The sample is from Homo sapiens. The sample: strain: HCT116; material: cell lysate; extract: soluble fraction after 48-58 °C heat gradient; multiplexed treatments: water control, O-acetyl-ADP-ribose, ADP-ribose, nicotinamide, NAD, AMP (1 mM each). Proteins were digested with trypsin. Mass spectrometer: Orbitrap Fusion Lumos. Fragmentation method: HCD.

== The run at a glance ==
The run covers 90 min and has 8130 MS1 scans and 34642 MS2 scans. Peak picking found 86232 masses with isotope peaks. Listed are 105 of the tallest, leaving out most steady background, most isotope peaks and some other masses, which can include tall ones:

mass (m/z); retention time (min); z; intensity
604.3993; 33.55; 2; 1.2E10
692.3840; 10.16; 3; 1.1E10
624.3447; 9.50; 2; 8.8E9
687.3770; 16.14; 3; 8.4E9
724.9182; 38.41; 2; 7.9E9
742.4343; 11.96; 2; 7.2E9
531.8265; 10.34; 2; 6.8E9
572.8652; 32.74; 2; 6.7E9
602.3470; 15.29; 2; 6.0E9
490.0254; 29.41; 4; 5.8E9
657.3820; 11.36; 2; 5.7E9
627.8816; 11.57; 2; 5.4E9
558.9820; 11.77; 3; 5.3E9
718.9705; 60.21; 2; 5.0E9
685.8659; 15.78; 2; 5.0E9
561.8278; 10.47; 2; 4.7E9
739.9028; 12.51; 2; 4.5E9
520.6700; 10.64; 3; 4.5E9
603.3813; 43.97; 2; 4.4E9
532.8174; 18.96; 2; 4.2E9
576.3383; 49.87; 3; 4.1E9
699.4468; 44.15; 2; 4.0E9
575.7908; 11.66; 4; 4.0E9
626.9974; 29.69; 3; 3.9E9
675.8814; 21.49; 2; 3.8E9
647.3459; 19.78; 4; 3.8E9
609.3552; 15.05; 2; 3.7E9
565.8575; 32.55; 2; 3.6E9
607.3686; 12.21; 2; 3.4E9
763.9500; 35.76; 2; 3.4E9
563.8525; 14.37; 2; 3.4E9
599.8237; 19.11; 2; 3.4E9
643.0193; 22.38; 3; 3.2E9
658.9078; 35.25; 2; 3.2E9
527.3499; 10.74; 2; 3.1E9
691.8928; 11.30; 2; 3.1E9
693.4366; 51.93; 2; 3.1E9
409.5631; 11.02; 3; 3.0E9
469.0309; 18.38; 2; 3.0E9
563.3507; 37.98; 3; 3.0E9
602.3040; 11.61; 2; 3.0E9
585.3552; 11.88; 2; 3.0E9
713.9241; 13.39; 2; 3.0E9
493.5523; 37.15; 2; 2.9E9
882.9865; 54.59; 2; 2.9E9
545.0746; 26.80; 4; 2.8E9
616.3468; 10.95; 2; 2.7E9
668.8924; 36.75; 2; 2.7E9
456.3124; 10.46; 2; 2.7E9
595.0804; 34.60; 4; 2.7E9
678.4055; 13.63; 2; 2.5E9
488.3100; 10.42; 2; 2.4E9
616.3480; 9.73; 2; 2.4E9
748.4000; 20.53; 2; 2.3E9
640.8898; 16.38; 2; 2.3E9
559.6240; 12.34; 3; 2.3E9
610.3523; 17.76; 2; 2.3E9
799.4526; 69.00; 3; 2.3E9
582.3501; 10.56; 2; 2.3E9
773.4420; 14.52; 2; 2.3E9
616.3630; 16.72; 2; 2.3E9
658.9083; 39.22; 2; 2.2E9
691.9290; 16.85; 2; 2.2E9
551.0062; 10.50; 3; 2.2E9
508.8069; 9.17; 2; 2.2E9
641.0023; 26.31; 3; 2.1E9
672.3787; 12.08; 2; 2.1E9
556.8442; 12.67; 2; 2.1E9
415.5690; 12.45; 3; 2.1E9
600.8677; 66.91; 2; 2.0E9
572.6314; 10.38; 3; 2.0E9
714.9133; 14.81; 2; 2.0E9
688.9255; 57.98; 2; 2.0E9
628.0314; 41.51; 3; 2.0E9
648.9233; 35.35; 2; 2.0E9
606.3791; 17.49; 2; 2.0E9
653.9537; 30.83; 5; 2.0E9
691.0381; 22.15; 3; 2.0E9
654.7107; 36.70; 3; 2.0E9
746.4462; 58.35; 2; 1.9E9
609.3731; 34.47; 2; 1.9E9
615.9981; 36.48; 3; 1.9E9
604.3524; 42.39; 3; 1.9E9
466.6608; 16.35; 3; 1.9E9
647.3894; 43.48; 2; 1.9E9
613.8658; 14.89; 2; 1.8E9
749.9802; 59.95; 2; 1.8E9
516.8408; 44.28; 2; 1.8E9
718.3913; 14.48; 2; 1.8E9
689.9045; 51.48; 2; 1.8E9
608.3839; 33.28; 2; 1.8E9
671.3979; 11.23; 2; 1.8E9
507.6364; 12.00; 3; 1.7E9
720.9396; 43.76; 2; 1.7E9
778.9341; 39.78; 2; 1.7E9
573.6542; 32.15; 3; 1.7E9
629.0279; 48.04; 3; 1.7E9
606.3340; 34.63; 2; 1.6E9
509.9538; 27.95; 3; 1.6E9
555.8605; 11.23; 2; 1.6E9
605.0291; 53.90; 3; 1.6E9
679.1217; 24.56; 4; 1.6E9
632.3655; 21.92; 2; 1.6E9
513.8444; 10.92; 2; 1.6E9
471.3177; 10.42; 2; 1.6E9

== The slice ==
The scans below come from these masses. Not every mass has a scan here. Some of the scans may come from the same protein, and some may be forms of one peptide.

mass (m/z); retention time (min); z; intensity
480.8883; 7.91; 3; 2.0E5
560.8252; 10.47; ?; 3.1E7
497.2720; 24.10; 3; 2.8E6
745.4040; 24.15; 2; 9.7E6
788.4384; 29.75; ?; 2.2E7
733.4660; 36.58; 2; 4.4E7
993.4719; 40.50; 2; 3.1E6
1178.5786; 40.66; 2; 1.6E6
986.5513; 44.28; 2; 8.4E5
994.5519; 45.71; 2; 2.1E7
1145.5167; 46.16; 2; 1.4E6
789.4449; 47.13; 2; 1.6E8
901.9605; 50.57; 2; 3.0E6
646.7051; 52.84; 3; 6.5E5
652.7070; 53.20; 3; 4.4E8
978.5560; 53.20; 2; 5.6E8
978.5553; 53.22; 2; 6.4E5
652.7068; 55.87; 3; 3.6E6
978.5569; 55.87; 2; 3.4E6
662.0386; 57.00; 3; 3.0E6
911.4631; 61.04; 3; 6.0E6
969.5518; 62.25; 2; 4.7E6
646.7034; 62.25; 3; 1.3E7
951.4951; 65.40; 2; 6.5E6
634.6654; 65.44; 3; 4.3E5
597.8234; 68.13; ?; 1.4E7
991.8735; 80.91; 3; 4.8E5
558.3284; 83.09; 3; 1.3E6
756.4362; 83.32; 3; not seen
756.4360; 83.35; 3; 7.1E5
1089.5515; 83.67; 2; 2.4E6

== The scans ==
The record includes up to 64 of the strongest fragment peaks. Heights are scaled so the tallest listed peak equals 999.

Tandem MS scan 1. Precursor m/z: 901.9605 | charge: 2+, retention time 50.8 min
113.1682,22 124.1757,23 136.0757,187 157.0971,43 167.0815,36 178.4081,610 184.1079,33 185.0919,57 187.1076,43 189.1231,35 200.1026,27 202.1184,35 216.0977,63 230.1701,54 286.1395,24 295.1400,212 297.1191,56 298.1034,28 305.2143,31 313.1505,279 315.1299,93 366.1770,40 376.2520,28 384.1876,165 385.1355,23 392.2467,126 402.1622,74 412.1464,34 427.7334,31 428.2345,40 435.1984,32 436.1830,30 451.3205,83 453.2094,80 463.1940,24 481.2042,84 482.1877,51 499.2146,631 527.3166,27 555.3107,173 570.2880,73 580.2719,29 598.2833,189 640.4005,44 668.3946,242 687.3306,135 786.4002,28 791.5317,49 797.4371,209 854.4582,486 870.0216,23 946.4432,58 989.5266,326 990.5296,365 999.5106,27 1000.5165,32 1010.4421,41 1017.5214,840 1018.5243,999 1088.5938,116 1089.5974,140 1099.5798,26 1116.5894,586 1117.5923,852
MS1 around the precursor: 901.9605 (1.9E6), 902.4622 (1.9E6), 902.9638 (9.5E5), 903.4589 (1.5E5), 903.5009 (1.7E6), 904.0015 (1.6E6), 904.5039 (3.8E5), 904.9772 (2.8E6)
Best hit: [+304.2071]-SYIEGYVPSQADVA [0.99]
Protein: Elongation factor 1-beta (EEF1B2, P24534)
Annotated peaks:
y2	189.12
y7	687.33
y8	786.40
b1	392.25
b2	555.31
b3	668.39
b4	797.44
b5	854.46
b6	1017.52
b7	1116.59
y3-H2O	286.14
b6-H2O	999.51
a2	527.32
a3	640.40
a6	989.53
a7	1088.59
int. PSQ-H2O	295.14
int. PSQ	313.15
int. QAD	315.13
int. PSQA	384.19
int. SQAD	402.16
int. PSQAD	499.21
int. PSQADV	598.28
Y immonium	136.08
whole tag	305.21
a6 13C	990.53
b6-H2O 13C	1000.52
b6 13C	1018.52
a7 13C	1089.60

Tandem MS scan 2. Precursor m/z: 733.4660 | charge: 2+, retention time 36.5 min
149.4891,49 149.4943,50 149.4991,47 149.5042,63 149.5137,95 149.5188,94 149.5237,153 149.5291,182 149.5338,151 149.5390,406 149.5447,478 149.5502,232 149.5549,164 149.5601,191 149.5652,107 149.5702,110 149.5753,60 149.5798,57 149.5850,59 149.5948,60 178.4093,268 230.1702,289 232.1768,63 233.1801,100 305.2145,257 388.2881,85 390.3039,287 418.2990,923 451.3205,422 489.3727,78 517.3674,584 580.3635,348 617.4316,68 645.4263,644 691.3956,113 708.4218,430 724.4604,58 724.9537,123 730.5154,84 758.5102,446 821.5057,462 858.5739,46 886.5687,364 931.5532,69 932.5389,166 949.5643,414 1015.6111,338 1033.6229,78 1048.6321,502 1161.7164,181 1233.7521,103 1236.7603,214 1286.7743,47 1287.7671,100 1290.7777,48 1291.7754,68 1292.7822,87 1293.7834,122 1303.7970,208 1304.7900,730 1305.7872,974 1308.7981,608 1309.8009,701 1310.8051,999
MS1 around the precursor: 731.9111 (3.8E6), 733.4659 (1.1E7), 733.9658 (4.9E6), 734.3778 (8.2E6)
Best hit: [+304.2071]-LVQLQEK[+304.2071] [0.50]; or [+304.2071]-IVQLQEK[+304.2071] [0.50]
Leucine and isoleucine cannot be told apart here.
Protein: Cleavage and polyadenylation specificity factor subunit 5 (NUDT21, O43809) (or a close relative)
Annotated peaks (best match):
y1	451.32
y2	580.36
y3	708.42
y4	821.51
y5	949.56
y6	1048.63
b1	418.30
b2	517.37
b3	645.43
b4	758.51
b5	886.57
b6	1015.61
y3-NH3	691.40
y5-H2O	931.55
y5-NH3	932.54
a1	390.30
a2	489.37
a3	617.43
a4	730.52
a5	858.57
p-H2O^2+	724.46
p-NH3^2+	724.95
whole tag	305.21

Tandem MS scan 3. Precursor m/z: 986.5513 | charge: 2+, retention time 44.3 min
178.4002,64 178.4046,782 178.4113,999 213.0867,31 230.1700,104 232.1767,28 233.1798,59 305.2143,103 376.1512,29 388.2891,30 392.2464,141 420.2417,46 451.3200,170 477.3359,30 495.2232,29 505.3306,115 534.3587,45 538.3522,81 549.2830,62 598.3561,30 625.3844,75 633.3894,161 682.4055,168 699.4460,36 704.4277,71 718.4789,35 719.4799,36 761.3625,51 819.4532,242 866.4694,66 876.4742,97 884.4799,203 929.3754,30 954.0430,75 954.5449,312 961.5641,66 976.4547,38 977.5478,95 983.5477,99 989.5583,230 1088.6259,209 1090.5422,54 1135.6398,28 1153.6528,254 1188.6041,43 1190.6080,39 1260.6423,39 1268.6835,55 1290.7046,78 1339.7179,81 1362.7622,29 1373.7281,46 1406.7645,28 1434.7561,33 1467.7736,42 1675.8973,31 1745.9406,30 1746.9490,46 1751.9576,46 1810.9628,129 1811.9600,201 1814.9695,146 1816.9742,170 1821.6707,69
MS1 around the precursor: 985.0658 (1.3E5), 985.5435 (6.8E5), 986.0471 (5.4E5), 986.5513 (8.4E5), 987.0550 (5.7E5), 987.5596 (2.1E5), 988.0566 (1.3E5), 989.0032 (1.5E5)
Best hit: [+304.2071]-SIQADGLVW[+15.9949]GSSK[+304.2071] [0.90]
Protein: Elongation factor 1-beta (EEF1B2, P24534)
Annotated peaks:
y1	451.32
y2	538.35
y3	625.38
y4	682.41
y5	884.48
y6	983.55
y8	1153.65
y9	1268.68
y10	1339.72
y11	1467.77
b1	392.25
b2	505.33
b3	633.39
b4	704.43
b5	819.45
b6	876.47
b7	989.56
b8	1088.63
b9	1290.70
b11	1434.76
y5-H2O	866.47
y8-H2O	1135.64
a2	477.34
a7	961.56
a11	1406.76
p-H2O^2+	977.55
whole tag	305.21

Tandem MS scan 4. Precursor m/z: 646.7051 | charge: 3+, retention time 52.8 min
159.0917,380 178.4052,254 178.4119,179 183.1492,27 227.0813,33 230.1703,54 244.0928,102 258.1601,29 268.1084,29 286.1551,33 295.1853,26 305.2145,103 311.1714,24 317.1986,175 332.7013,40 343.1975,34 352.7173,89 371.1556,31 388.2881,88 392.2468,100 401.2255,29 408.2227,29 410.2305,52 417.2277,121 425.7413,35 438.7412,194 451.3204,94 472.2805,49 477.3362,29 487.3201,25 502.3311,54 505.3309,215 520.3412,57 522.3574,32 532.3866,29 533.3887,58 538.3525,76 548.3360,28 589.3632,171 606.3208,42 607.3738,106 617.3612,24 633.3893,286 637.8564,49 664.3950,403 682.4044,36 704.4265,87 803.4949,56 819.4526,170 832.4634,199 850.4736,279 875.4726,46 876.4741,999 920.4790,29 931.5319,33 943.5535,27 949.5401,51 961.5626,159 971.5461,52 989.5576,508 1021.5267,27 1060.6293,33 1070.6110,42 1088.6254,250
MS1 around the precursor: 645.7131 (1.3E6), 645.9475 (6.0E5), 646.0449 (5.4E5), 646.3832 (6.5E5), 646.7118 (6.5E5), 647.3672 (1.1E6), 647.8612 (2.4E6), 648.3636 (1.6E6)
Best hit: [+304.2071]-SIQADGLVWGS[-18.0106]SK[+304.2071] [0.45]; or [+304.2071]-SIQADGLVWGSS[-18.0106]K[+304.2071] [0.45]
Too few site-determining ions to place the modification firmly.
Protein: Elongation factor 1-beta (EEF1B2, P24534)
Annotated peaks (best match):
y1	451.32
y2	538.35
y3	607.37
y4	664.40
y4^2+	332.70
y5	850.47
y5^2+	425.74
y6	949.54
b1	392.25
b2	505.33
b3	633.39
b4	704.43
b5	819.45
b6	876.47
b7	989.56
b8	1088.63
y2-H2O	520.34
y3-H2O	589.36
y3-H2O^2+	295.19
y5-H2O	832.46
y5-NH3^2+	417.23
y6-H2O	931.53
b2-H2O	487.32
b7-H2O	971.55
b8-H2O	1070.61
a2	477.34
a7	961.56
a8	1060.63
int. ADG	244.09
int. VW-CO	258.16
int. VW	286.16
W immonium	159.09
whole tag	305.21

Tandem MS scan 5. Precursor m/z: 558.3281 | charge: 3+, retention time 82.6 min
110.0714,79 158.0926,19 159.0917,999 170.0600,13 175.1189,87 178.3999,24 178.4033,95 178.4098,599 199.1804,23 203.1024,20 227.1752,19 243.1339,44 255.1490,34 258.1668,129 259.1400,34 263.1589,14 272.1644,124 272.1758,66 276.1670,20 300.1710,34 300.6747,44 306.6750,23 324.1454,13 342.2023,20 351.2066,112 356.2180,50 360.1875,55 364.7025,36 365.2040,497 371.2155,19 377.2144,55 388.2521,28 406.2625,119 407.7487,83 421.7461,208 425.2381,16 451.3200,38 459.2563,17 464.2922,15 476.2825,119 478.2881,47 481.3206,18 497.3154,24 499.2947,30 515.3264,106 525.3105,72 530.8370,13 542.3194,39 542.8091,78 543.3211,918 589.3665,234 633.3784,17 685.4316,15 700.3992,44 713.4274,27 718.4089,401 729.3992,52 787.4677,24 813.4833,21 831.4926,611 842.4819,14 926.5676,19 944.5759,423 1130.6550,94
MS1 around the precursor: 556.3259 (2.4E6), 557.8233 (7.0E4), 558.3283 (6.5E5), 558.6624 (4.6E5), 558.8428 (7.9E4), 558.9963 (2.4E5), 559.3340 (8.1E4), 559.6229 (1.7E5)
Best hit: [+304.2071]-THWLLELVTTR [0.99]
Protein: Alpha-L-iduronidase (IDUA, P35475)
Annotated peaks:
y1	175.12
y2	276.17
y3	377.21
y4	476.28
y5	589.37
y6	718.41
y7	831.49
y8	944.58
y9	1130.66
b1	406.26
b2	543.32
b2^2+	272.16
b3	729.40
b3^2+	365.20
b4	842.48
b4^2+	421.75
b5^2+	478.29
b6^2+	542.81
y1-NH3	158.09
y2-NH3	259.14
y3-NH3	360.19
y4-NH3	459.26
y6-H2O	700.40
y7-H2O	813.48
y8-H2O	926.57
b2-H2O	525.31
b2-H2O^2+	263.16
a2	515.33
int. LL-CO	199.18
int. TT	203.10
int. LL	227.18
int. LE	243.13
int. WL-CO	272.18
int. WL	300.17
int. HW	324.15
int. ELV	342.20
int. LLE	356.22
H immonium	110.07
W immonium	159.09

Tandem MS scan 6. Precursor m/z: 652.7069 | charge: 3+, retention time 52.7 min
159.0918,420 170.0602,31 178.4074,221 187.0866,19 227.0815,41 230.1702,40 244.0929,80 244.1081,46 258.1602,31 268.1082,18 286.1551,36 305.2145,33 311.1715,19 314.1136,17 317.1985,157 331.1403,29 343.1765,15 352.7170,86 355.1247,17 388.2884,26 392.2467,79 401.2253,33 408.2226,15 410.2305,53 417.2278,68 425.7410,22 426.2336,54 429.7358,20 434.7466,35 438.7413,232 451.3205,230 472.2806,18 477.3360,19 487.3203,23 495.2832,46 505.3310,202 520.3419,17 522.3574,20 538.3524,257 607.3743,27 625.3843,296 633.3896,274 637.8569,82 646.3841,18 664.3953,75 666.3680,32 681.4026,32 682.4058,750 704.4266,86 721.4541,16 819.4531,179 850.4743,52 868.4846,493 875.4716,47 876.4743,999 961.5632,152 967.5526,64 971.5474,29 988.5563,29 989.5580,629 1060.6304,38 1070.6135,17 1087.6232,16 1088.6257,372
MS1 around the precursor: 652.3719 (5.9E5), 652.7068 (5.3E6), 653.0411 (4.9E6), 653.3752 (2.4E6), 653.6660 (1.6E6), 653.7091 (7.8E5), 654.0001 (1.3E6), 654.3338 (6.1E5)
Against scan 3, the neutral mass is about 15.99 Da lighter. Shared peaks include that scan's b5, b6, b7, b8, y1, y2, y3 and y4. Moved by the same mass: that scan's y5 to 868.48, y6 to 967.55.
Best hit: [+304.2071]-SIQADGLVWGSSK[+304.2071] [0.99]
Protein: Elongation factor 1-beta (EEF1B2, P24534)
Annotated peaks:
y1	451.32
y2	538.35
y3	625.38
y4	682.41
y5	868.48
y5^2+	434.75
y6	967.55
b1	392.25
b2	505.33
b3	633.39
b4	704.43
b5	819.45
b6	876.47
b7	989.56
b8	1088.63
y2-H2O	520.34
y3-H2O	607.37
y4-H2O	664.40
y5-H2O	850.47
y5-H2O^2+	425.74
y5-NH3^2+	426.23
b2-H2O	487.32
b7-H2O	971.55
b8-H2O	1070.61
a2	477.34
a7	961.56
a8	1060.63
int. ADG	244.09
int. WG	244.11
int. VW-CO	258.16
int. VW	286.16
int. WGS	331.14
int. VWG	343.18
W immonium	159.09
whole tag	305.21

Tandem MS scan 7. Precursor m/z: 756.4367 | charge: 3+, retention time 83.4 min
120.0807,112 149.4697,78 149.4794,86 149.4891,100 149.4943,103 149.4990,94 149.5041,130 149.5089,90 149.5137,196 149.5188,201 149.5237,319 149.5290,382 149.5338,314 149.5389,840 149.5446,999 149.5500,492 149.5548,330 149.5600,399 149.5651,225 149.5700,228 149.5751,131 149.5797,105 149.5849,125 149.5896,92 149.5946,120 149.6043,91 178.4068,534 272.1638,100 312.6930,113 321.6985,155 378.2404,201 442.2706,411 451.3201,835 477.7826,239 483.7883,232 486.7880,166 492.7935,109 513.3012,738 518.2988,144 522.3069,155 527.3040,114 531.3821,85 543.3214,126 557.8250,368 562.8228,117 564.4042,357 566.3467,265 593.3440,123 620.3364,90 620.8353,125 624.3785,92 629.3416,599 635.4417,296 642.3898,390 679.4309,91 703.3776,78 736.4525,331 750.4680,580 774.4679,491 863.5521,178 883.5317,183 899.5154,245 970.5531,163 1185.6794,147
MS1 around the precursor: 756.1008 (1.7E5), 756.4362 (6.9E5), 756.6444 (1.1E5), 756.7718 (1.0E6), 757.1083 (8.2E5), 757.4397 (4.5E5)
Best hit: [+304.2071]-HTVLQTSADFIDALK[+304.2071] [0.99]
Protein: NPC intracellular cholesterol transporter 1 (NPC1, O15118)
Annotated peaks:
y1	451.32
y2	564.40
y3	635.44
y4	750.47
y5	863.55
b1	442.27
b2	543.32
b2^2+	272.16
b3	642.39
b3^2+	321.70
b4^2+	378.24
b5	883.53
b6^2+	492.79
b9^2+	629.34
b3-H2O	624.38
b3-H2O^2+	312.69
b6-H2O^2+	483.79
b7-H2O^2+	527.30
b8-H2O^2+	562.82
b9-H2O^2+	620.34
F immonium	120.08
b9-H2O^2+ 13C	620.84

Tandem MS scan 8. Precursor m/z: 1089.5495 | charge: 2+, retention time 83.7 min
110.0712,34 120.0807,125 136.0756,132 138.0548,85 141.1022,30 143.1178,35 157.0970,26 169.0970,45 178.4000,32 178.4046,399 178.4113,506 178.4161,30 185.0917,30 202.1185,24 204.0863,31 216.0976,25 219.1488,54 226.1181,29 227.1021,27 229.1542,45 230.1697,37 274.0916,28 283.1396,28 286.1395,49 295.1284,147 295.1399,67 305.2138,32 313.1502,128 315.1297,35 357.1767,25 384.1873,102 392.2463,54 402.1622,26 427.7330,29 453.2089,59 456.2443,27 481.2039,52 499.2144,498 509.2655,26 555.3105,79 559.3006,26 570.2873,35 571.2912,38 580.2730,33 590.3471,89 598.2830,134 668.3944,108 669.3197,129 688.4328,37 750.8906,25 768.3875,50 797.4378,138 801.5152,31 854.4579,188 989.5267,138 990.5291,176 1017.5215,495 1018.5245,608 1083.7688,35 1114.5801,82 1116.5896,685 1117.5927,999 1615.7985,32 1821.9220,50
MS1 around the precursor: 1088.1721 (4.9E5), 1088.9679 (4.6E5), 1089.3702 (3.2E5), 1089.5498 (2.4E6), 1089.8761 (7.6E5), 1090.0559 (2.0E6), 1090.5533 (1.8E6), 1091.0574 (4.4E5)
Relative to scan 1, the neutral mass is about 375.18 Da heavier. Recurring here: that scan's b1, b2, b3, b4, b5, b6 and b7.
Best hit: [+304.2071]-SYIEGYVPSQADVAVFE [0.99]
Protein: Elongation factor 1-beta (EEF1B2, P24534)
Annotated peaks:
y2	295.13
b1	392.25
b2	555.31
b3	668.39
b4	797.44
b5	854.46
b6	1017.52
b7	1116.59
a6	989.53
int. ADV	286.14
int. PSQ-H2O	295.14
int. PSQ	313.15
int. QAD	315.13
int. ADVA	357.18
int. PSQA	384.19
int. SQAD	402.16
int. PSQAD	499.21
int. PSQADV	598.28
F immonium	120.08
Y immonium	136.08
whole tag	305.21
b6 13C	1018.52

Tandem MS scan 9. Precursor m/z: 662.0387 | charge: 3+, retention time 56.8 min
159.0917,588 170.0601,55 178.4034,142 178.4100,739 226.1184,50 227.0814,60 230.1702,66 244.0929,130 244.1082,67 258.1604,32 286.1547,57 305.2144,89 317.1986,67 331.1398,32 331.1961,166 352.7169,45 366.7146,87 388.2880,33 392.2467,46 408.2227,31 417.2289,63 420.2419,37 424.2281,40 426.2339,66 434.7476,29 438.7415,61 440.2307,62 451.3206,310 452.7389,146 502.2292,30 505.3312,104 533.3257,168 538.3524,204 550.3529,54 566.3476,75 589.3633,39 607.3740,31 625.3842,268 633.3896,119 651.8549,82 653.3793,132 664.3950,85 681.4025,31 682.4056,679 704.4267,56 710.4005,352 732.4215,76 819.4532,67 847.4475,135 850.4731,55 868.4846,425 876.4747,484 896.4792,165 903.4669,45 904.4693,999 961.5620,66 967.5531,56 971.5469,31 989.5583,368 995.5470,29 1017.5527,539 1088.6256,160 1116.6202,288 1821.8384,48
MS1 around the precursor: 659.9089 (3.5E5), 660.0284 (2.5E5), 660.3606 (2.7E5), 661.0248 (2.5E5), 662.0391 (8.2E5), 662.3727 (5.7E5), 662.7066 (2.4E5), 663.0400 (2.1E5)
Best hit: [+304.2071]-S[+27.9949]IQADGLVWGSSK[+304.2071] [0.30]
Protein: Elongation factor 1-beta (EEF1B2, P24534), if the peptide is right
Annotated peaks:
y1	451.32
y2	538.35
y3	625.38
y4	682.41
y5	868.48
y5^2+	434.75
y6	967.55
b1	420.24
b2	533.33
b4	732.42
b5	847.45
b6	904.47
b7	1017.55
b8	1116.62
y3-H2O	607.37
y4-H2O	664.40
y5-H2O	850.47
y5-NH3^2+	426.23
a1	392.25
a2	505.33
a3	633.39
a4	704.43
a5	819.45
a6	876.47
a7	989.56
a8	1088.63
int. ADG	244.09
int. WG	244.11
int. VW-CO	258.16
int. VW	286.15
int. WGS	331.14
W immonium	159.09
whole tag	305.21

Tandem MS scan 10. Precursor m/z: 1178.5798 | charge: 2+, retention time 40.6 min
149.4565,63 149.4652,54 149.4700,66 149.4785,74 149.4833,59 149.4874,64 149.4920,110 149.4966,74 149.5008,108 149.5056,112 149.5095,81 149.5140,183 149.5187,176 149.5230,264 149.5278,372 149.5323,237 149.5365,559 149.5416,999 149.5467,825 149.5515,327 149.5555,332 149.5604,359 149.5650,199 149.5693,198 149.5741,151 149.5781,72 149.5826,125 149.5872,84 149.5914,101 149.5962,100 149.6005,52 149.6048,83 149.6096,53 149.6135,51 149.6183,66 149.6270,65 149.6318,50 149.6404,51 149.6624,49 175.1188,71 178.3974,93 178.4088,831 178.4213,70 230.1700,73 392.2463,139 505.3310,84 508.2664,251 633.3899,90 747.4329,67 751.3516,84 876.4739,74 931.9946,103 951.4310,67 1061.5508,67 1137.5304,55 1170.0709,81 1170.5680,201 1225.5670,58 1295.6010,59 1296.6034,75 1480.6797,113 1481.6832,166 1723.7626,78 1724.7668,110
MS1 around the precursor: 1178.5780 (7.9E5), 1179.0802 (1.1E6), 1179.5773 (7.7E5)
Best hit: [+304.2071]-SLQNEGQASSVAEQDFWR [0.90]
Protein: TRAF-type zinc finger domain-containing protein 1 (TRAFD1, O14545)
Annotated peaks:
y1	175.12
y3	508.27
y5	751.35
y7	951.43
y9	1137.53
y11	1295.60
y13	1480.68
y15	1723.76
b1	392.25
b2	505.33
b3	633.39
b4	747.43
b5	876.47
b7	1061.55
p-NH3^2+	1170.07
p-NH3^2+ 13C	1170.57
y11 13C	1296.60
y13 13C	1481.68
y15 13C	1724.77

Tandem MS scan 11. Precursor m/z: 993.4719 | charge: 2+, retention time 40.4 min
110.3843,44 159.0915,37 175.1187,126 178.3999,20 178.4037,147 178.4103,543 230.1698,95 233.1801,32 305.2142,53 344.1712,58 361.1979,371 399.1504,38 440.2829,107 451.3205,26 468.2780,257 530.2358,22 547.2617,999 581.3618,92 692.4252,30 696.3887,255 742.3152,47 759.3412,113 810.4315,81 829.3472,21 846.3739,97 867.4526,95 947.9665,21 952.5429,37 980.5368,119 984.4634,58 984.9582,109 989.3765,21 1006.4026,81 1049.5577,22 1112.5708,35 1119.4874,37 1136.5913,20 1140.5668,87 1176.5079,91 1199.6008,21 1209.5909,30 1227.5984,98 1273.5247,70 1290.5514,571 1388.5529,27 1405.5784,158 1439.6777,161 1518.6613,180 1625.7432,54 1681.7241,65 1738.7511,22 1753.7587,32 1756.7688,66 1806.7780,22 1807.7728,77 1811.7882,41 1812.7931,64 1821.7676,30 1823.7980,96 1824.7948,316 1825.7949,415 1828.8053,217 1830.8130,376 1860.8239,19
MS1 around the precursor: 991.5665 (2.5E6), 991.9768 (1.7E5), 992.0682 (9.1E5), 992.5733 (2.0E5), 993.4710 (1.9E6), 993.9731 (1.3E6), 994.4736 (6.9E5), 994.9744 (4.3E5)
Best hit: [+304.2071]-YLDNGLC[+57.0215]SPDGEWR [0.99]
Protein: Alpha-L-iduronidase (IDUA, P35475)
Annotated peaks:
y1	175.12
y2	361.20
y4	547.26
y6	759.34
y7	846.37
y8	1006.40
y9	1119.49
y10	1176.51
y11	1290.55
y12	1405.58
y13	1518.66
b1	468.28
b2	581.36
b3	696.39
b4	810.43
b5	867.45
b6	980.54
b7	1140.57
b8	1227.60
b10	1439.68
b12	1625.74
y2-NH3	344.17
y4-NH3	530.24
y6-NH3	742.32
y7-NH3	829.35
y8-NH3	989.38
y11-NH3	1273.52
y12-NH3	1388.55
b8-H2O	1209.59
a1	440.28
a6	952.54
a7	1112.57
a8	1199.60
p-H2O^2+	984.46
p-NH3^2+	984.96
int. PDGE	399.15
W immonium	159.09
whole tag	305.21

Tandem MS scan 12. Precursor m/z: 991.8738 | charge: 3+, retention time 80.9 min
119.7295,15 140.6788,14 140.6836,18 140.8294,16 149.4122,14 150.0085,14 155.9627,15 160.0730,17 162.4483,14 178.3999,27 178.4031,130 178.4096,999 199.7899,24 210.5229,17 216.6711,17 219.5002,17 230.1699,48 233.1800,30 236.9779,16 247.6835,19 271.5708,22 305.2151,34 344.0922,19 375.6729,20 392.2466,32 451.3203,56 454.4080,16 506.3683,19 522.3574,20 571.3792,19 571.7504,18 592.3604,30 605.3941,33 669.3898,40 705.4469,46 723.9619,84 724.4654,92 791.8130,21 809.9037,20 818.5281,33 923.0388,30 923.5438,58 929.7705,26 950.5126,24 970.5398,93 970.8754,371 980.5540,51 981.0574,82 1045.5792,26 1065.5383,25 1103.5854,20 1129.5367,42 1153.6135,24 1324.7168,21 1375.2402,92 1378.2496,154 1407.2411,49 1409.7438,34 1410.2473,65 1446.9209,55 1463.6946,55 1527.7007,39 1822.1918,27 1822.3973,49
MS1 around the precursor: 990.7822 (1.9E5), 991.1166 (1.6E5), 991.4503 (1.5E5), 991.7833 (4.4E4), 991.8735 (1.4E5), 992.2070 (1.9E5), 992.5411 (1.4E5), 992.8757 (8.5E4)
Best hit: [+304.2071]-SSILLD[-18.0106]VK[+304.2071]PWDDETDM[+15.9949]AK[+304.2071] [0.90]
Protein: Elongation factor 1-beta (EEF1B2, P24534)
Annotated peaks:
y1	451.32
y2	522.36
y3	669.39
y7	1129.54
y10	1527.70
b1	392.25
b3	592.36
b4	705.45
b5	818.53
b8	1446.92
b8^2+	723.96
b11^2+	923.04
b12^2+	980.55
y3-CH4SO	605.39
y6-CH4SO	950.51
y7-CH4SO	1065.54
y10-CH4SO	1463.69
p-CH4SO^3+	970.54
whole tag	305.22
b8^2+ 13C	724.47
b11^2+ 13C	923.54
b12^2+ 13C	981.06

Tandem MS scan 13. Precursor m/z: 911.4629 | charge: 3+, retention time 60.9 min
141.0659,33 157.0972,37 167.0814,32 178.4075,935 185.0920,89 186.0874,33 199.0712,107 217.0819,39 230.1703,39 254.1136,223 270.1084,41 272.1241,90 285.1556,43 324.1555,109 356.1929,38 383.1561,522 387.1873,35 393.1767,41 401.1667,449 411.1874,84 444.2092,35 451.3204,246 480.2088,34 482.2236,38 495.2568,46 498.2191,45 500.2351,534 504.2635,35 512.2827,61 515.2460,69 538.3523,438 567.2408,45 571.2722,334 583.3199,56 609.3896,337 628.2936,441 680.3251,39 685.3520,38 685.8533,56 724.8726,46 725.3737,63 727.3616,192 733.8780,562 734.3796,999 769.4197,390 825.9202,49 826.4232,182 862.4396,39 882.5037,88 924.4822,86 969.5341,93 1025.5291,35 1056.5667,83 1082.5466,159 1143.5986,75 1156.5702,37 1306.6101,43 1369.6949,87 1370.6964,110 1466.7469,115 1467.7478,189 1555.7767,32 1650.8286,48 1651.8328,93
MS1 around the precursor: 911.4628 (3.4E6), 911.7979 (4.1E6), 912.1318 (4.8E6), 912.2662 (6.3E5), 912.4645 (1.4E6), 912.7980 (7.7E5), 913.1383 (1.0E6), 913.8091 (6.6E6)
Best hit: [+42.0106]-AASEVAGVVANAPSPPESSSLC[+57.0215]ASK[+304.2071] [0.99]
Protein: RING finger protein 214 (RNF214, Q8ND24)
Annotated peaks:
y1	451.32
y2	538.35
y3	609.39
y4	769.42
y5	882.50
y6	969.53
y7	1056.57
y8	1143.60
y10	1369.69
y10^2+	685.35
y11	1466.75
y11^2+	733.88
y13	1650.83
y13^2+	825.92
b2	185.09
b3	272.12
b4	401.17
b5	500.24
b6	571.27
b7	628.29
b8	727.36
b9	826.42
b12	1082.55
y11-H2O^2+	724.87
b2-H2O	167.08
b3-H2O	254.11
b4-H2O	383.16
b5-H2O	482.22
a2	157.10
int. AN	186.09
int. SE-H2O	199.07
int. SE	217.08
int. VAN	285.16
int. PPE	324.16
int. VANA	356.19
int. ASEV	387.19
int. SPPE	411.19
int. PPESS	498.22
y10^2+ 13C	685.85
y11-H2O^2+ 13C	725.37
y11^2+ 13C	734.38
y10 13C	1370.70
y11 13C	1467.75
y13 13C	1651.83

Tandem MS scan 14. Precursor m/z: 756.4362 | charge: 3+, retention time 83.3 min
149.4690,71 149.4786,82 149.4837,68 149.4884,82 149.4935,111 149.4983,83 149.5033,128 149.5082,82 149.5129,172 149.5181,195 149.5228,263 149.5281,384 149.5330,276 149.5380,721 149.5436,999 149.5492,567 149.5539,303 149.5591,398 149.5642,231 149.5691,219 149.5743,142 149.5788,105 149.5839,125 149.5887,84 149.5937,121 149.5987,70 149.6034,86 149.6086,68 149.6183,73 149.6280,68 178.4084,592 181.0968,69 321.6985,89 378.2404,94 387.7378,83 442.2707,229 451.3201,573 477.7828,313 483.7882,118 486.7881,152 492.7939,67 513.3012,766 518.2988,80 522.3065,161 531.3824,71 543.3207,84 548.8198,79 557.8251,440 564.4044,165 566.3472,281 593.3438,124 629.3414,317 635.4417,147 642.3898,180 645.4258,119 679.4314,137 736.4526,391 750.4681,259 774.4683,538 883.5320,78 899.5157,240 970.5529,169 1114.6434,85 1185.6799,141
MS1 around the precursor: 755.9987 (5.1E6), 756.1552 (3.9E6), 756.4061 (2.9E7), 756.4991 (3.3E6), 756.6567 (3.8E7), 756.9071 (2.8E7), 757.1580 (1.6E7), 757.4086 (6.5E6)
Same precursor as scan 7 and at about the same time. Recurring here: that scan's b4^2+, b5, b6^2+, b9^2+, y1, y2, y3 and y4.
Best hit: [+304.2071]-HTVLQTSADFIDALK[+304.2071] [0.99]
Protein: NPC intracellular cholesterol transporter 1 (NPC1, O15118)
Annotated peaks:
y1	451.32
y2	564.40
y3	635.44
y4	750.47
b1	442.27
b2	543.32
b3	642.39
b3^2+	321.70
b4^2+	378.24
b5	883.53
b6^2+	492.79
b9^2+	629.34
b6-H2O^2+	483.79

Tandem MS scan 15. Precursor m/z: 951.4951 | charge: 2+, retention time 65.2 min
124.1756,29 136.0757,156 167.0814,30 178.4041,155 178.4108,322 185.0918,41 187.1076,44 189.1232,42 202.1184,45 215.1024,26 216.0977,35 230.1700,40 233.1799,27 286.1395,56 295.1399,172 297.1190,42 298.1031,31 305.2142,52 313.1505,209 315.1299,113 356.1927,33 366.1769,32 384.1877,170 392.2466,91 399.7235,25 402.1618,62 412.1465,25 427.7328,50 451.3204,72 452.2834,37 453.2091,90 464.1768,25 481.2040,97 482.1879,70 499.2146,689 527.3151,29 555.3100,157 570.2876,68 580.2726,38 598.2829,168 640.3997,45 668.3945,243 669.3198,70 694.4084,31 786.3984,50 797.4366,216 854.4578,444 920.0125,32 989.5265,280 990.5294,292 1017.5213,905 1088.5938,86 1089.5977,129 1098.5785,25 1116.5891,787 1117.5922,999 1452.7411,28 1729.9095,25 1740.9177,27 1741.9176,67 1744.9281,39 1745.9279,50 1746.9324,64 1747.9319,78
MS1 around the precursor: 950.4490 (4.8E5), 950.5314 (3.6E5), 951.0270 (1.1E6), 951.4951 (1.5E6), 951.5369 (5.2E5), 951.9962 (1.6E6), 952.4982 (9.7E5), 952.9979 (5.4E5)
Relative to scan 1, this peptide measures about 99.07 Da heavier. The peaks in common include scan 1's b1, b2, b3, b4, b5, b6 and b7. Shifted by that mass: that scan's y7 to 786.40 (y8 here).
Best hit: [+304.2071]-SYIEGYVPSQADVAV [0.99]
Protein: Elongation factor 1-beta (EEF1B2, P24534)
Annotated peaks:
y2	189.12
y8	786.40
b1	392.25
b2	555.31
b3	668.39
b4	797.44
b5	854.46
b6	1017.52
b7	1116.59
b7-H2O	1098.58
a2	527.32
a3	640.40
a6	989.53
a7	1088.59
int. ADV	286.14
int. PSQ-H2O	295.14
int. PSQ	313.15
int. QAD	315.13
int. PSQA	384.19
int. SQAD	402.16
int. PSQAD	499.21
int. PSQADV	598.28
Y immonium	136.08
whole tag	305.21
a6 13C	990.53
b7 13C	1117.59

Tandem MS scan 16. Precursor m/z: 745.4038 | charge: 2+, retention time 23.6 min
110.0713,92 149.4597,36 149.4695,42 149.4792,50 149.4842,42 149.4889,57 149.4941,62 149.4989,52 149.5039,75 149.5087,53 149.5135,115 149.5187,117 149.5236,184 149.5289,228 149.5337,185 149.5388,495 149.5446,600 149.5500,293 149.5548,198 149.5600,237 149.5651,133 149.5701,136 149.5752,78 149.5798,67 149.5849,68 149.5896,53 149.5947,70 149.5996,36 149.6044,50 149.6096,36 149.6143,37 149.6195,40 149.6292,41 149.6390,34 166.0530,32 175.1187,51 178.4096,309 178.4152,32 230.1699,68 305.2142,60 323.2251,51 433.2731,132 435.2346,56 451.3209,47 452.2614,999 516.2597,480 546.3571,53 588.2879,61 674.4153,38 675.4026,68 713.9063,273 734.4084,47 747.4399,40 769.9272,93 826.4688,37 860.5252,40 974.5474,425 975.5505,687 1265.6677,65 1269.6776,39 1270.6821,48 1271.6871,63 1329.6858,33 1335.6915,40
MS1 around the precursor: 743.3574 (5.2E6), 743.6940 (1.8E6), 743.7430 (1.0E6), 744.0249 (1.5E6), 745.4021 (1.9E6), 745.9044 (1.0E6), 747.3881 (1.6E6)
Best hit: [+304.2071]-QIEALDPPM[+15.9949]R [0.90]
Protein: TRAF-type zinc finger domain-containing protein 1 (TRAFD1, O14545)
Annotated peaks:
y1	175.12
y4	516.26
b1	433.27
b2	546.36
b3	675.40
b6	974.55
y4-CH4SO	452.26
whole tag	305.21

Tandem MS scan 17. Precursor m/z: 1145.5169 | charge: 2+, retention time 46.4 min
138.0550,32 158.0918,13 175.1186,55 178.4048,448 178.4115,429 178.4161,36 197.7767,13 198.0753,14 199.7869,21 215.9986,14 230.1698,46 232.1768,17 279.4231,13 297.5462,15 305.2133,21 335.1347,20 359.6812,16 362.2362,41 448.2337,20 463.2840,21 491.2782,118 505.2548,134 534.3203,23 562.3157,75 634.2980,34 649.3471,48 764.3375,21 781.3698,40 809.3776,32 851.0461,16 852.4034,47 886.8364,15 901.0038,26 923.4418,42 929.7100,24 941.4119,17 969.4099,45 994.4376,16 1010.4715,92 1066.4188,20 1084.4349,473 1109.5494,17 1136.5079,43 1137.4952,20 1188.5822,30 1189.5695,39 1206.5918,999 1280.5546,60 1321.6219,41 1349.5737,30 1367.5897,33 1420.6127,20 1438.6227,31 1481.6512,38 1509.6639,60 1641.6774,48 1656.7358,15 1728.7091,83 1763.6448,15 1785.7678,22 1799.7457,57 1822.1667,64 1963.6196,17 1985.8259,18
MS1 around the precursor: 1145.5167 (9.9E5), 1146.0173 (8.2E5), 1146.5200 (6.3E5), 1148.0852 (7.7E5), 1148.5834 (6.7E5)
Best hit: [+304.2071]-GEASC[+57.0215]C[+57.0215]DPVSAAFEGC[+57.0215]LR [0.99]
Protein: NPC intracellular cholesterol transporter 1 (NPC1, O15118)
Annotated peaks:
y1	175.12
y3	448.23
y4	505.25
y5	634.30
y6	781.37
y7	852.40
y8	923.44
y9	1010.47
y10	1109.55
y11	1206.59
y12	1321.62
y13	1481.65
y14	1641.68
y15	1728.71
y16	1799.75
b1	362.24
b2	491.28
b3	562.32
b4	649.35
b5	809.38
b6	969.41
b7	1084.43
b9	1280.55
b10	1367.59
b11	1438.62
b12	1509.66
b13	1656.74
b14	1785.77
y1-NH3	158.09
y6-NH3	764.34
y11-H2O	1188.58
y11-NH3	1189.57
b7-H2O	1066.42
b10-H2O	1349.57
b11-H2O	1420.61
a2	463.28
a3	534.32
a6	941.41
p-H2O^2+	1136.51
whole tag	305.21

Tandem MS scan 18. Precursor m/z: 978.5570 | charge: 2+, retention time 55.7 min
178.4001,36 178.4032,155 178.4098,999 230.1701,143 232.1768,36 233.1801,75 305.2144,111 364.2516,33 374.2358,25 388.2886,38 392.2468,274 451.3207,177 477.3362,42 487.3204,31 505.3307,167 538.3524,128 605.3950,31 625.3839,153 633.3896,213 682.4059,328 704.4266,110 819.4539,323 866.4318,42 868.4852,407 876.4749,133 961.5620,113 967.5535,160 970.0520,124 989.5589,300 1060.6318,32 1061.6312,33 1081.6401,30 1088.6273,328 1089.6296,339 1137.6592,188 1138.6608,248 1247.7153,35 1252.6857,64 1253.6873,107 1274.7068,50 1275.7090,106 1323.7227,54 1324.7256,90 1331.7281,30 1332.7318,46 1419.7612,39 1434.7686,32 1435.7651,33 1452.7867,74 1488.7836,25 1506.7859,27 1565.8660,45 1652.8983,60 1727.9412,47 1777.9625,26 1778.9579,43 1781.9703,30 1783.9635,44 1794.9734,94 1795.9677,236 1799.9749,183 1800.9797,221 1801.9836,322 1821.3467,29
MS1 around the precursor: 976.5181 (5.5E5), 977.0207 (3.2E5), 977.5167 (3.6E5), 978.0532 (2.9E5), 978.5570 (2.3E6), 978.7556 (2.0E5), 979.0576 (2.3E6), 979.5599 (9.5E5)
Same neutral mass as scan 6, at another charge, but 3 min later. Shared peaks include that scan's b7, b8, y1, y2, y3, y4, y5 and y6.
Best hit: [+304.2071]-SIQADGLVWGSSK[+304.2071] [0.99]
Protein: Elongation factor 1-beta (EEF1B2, P24534)
Annotated peaks:
y1	451.32
y2	538.35
y3	625.38
y4	682.41
y5	868.49
y6	967.55
y8	1137.66
y9	1252.69
y10	1323.72
b1	392.25
b2	505.33
b3	633.39
b4	704.43
b5	819.45
b6	876.47
b7	989.56
b8	1088.63
b9	1274.71
b10	1331.73
b2-H2O	487.32
a1	364.25
a2	477.34
a3	605.40
a7	961.56
a8	1060.63
p-NH3^2+	970.05
whole tag	305.21
a8 13C	1061.63
b8 13C	1089.63
y8 13C	1138.66
b10 13C	1332.73

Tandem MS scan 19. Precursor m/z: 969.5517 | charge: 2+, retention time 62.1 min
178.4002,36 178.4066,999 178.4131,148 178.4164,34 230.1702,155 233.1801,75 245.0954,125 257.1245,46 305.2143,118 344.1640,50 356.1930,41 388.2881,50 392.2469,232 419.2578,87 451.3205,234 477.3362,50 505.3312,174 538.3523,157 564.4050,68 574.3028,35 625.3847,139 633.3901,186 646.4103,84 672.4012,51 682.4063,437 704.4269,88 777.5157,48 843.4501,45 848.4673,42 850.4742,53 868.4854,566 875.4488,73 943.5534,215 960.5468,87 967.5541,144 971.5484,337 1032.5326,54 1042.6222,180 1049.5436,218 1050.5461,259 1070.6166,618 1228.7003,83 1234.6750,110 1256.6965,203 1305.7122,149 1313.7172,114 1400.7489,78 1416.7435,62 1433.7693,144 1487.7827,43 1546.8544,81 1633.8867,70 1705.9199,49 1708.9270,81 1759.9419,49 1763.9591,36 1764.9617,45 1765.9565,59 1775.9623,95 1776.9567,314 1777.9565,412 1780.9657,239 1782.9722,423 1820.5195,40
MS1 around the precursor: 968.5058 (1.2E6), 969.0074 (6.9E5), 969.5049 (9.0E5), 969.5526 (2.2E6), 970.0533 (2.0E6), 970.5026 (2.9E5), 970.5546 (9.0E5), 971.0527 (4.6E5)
Against scan 6, the neutral mass is about 18.01 Da lighter. Recurring here: scan 6's b3, b4, y1, y2, y3, y4, y5 and y6. Moved by the same mass: that scan's b7 to 971.55, b8 to 1070.62.
Best hit: [+304.2071]-SIQAD[-18.0106]GLVWGSSK[+304.2071] [0.85]
Protein: Elongation factor 1-beta (EEF1B2, P24534)
Annotated peaks:
y1	451.32
y2	538.35
y3	625.38
y4	682.41
y5	868.49
y6	967.55
y9	1234.68
y10	1305.71
y11	1433.77
y12	1546.85
b1	392.25
b2	505.33
b3	633.39
b4	704.43
b7	971.55
b8	1070.62
b9	1256.70
b10	1313.72
b11	1400.75
b12	1487.78
y5-H2O	850.47
y11-NH3	1416.74
a2	477.34
a7	943.55
a8	1042.62
a9	1228.70
p-H2O^2+	960.55
whole tag	305.21

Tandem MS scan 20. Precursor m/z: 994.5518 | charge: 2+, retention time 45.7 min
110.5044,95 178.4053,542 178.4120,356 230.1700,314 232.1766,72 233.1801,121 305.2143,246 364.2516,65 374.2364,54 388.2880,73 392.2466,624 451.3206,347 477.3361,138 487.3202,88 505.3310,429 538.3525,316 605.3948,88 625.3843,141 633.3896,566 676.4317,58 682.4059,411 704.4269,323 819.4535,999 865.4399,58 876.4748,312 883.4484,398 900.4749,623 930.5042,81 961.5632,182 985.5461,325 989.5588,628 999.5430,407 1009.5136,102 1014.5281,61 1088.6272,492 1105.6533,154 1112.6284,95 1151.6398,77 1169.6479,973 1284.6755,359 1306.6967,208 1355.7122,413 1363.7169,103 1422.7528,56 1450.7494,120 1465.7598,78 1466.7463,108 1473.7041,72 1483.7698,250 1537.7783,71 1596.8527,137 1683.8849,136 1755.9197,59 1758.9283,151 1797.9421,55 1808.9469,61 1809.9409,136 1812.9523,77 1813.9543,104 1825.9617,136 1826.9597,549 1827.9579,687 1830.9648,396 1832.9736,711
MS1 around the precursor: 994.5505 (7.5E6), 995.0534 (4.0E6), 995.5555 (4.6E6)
Compared with scan 18, this peptide measures about 31.99 Da heavier. Shared peaks include that scan's b5, b6, b7, b8, y1, y2, y3 and y4. Shifted by that mass: scan 18's b9 to 1306.70, b10 to 1363.72, y5 to 900.47, y6 to 999.54, y8 to 1169.65.
Best hit: [+304.2071]-SIQADGLVW[+31.9898]GSSK[+304.2071] [0.90]
Protein: Elongation factor 1-beta (EEF1B2, P24534)
Annotated peaks:
y1	451.32
y2	538.35
y3	625.38
y4	682.41
y5	900.47
y6	999.54
y7	1112.63
y8	1169.65
y9	1284.68
y10	1355.71
y11	1483.77
y12	1596.85
b1	392.25
b2	505.33
b3	633.39
b4	704.43
b5	819.45
b6	876.47
b7	989.56
b8	1088.63
b9	1306.70
b10	1363.72
b11	1450.75
b12	1537.78
y5-NH3	883.45
y8-H2O	1151.64
y11-H2O	1465.76
y11-NH3	1466.75
b2-H2O	487.32
a1	364.25
a2	477.34
a3	605.39
a4	676.43
a7	961.56
a11	1422.75
p-H2O^2+	985.55
whole tag	305.21

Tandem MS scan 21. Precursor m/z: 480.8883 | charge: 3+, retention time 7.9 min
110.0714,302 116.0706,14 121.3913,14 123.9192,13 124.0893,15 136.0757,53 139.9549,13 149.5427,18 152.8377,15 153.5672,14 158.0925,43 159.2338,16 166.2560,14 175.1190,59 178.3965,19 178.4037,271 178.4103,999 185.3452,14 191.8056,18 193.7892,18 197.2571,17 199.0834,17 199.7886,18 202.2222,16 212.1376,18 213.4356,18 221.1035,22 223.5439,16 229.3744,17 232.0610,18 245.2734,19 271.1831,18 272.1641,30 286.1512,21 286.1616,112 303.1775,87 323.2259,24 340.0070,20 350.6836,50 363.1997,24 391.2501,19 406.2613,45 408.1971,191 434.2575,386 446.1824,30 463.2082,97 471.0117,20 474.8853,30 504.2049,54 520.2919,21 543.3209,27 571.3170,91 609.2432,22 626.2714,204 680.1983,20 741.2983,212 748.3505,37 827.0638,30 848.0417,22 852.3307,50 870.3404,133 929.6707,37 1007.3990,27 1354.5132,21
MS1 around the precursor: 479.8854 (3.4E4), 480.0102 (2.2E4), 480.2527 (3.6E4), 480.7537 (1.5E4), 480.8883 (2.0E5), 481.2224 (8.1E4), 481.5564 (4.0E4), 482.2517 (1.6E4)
Best hit: [+304.2071]-EHEDYC[+57.0215]GAR [0.99]
Protein: TRAF-type zinc finger domain-containing protein 1 (TRAFD1, O14545)
Annotated peaks:
y1	175.12
y3	303.18
y4	463.21
y5	626.27
y6	741.30
y7	870.34
y8	1007.40
y8^2+	504.20
b1	434.26
b2	571.32
b2^2+	286.16
b3^2+	350.68
b4^2+	408.20
y1-NH3	158.09
y3-NH3	286.15
y4-NH3	446.18
y5-NH3	609.24
y7-H2O	852.33
a1	406.26
a2	543.32
p-H2O^3+	474.89
H immonium	110.07
Y immonium	136.08

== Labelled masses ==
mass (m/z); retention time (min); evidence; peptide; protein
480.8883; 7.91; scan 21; [+304.2071]-EHEDYC[+57.0215]GAR; TRAFD1
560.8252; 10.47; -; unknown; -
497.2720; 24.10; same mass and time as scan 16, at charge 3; [+304.2071]-QIEALDPPM[+15.9949]R; TRAFD1
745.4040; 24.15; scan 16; [+304.2071]-QIEALDPPM[+15.9949]R; TRAFD1
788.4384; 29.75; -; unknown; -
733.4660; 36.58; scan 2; [+304.2071]-LVQLQEK[+304.2071] (I or L uncertain); NUDT21 (or a close relative)
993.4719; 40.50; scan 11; [+304.2071]-YLDNGLC[+57.0215]SPDGEWR; IDUA
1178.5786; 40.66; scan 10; [+304.2071]-SLQNEGQASSVAEQDFWR; TRAFD1
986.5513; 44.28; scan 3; [+304.2071]-SIQADGLVW[+15.9949]GSSK[+304.2071]; EEF1B2
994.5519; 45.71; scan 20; [+304.2071]-SIQADGLVW[+31.9898]GSSK[+304.2071]; EEF1B2
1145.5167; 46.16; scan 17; [+304.2071]-GEASC[+57.0215]C[+57.0215]DPVSAAFEGC[+57.0215]LR; NPC1
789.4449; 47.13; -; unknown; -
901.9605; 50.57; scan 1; [+304.2071]-SYIEGYVPSQADVA; EEF1B2
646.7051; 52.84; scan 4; [+304.2071]-SIQADGLVWGS[-18.0106]SK[+304.2071] (site uncertain); EEF1B2
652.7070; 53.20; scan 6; [+304.2071]-SIQADGLVWGSSK[+304.2071]; EEF1B2
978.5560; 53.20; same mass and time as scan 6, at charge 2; [+304.2071]-SIQADGLVWGSSK[+304.2071]; EEF1B2
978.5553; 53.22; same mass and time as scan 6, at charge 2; [+304.2071]-SIQADGLVWGSSK[+304.2071]; EEF1B2
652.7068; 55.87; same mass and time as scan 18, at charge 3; [+304.2071]-SIQADGLVWGSSK[+304.2071]; EEF1B2
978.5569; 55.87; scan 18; [+304.2071]-SIQADGLVWGSSK[+304.2071]; EEF1B2
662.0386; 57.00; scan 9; [+304.2071]-S[+27.9949]IQADGLVWGSSK[+304.2071] (only a guess); EEF1B2, if the peptide is right
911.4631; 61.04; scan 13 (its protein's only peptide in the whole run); [+42.0106]-AASEVAGVVANAPSPPESSSLC[+57.0215]ASK[+304.2071]; RNF214 (rests on one peptide)
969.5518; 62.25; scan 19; [+304.2071]-SIQAD[-18.0106]GLVWGSSK[+304.2071]; EEF1B2
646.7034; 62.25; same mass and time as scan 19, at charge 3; [+304.2071]-SIQAD[-18.0106]GLVWGSSK[+304.2071]; EEF1B2
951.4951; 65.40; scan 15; [+304.2071]-SYIEGYVPSQADVAV; EEF1B2
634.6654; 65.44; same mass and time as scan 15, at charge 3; [+304.2071]-SYIEGYVPSQADVAV; EEF1B2
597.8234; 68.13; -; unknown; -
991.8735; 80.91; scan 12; [+304.2071]-SSILLD[-18.0106]VK[+304.2071]PWDDETDM[+15.9949]AK[+304.2071]; EEF1B2
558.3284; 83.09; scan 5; [+304.2071]-THWLLELVTTR; IDUA
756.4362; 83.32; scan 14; [+304.2071]-HTVLQTSADFIDALK[+304.2071]; NPC1
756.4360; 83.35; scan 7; [+304.2071]-HTVLQTSADFIDALK[+304.2071]; NPC1
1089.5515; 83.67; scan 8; [+304.2071]-SYIEGYVPSQADVAVFE; EEF1B2

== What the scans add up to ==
- Scans 1, 3, 4, 6, 8, 12, 15, 18, 19 and 20: 5 peptides of Elongation factor 1-beta (EEF1B2, P24534). These scans cover residues 23-39, 140-157 and 164-176 of its 225 residues. Scan 9 may belong here too.
- Scans 5 and 11: 2 peptides of Alpha-L-iduronidase (IDUA, P35475). These scans cover residues 90-100 and 475-488 of its 653 residues.
- Scans 7, 14 and 17: 2 peptides of NPC intracellular cholesterol transporter 1 (NPC1, O15118). These scans cover residues 319-336 and 1042-1056 of its 1278 residues.
- Scans 10, 16 and 21: 3 peptides of TRAF-type zinc finger domain-containing protein 1 (TRAFD1, O14545). These scans cover residues 104-112, 171-180 and 247-264 of its 582 residues.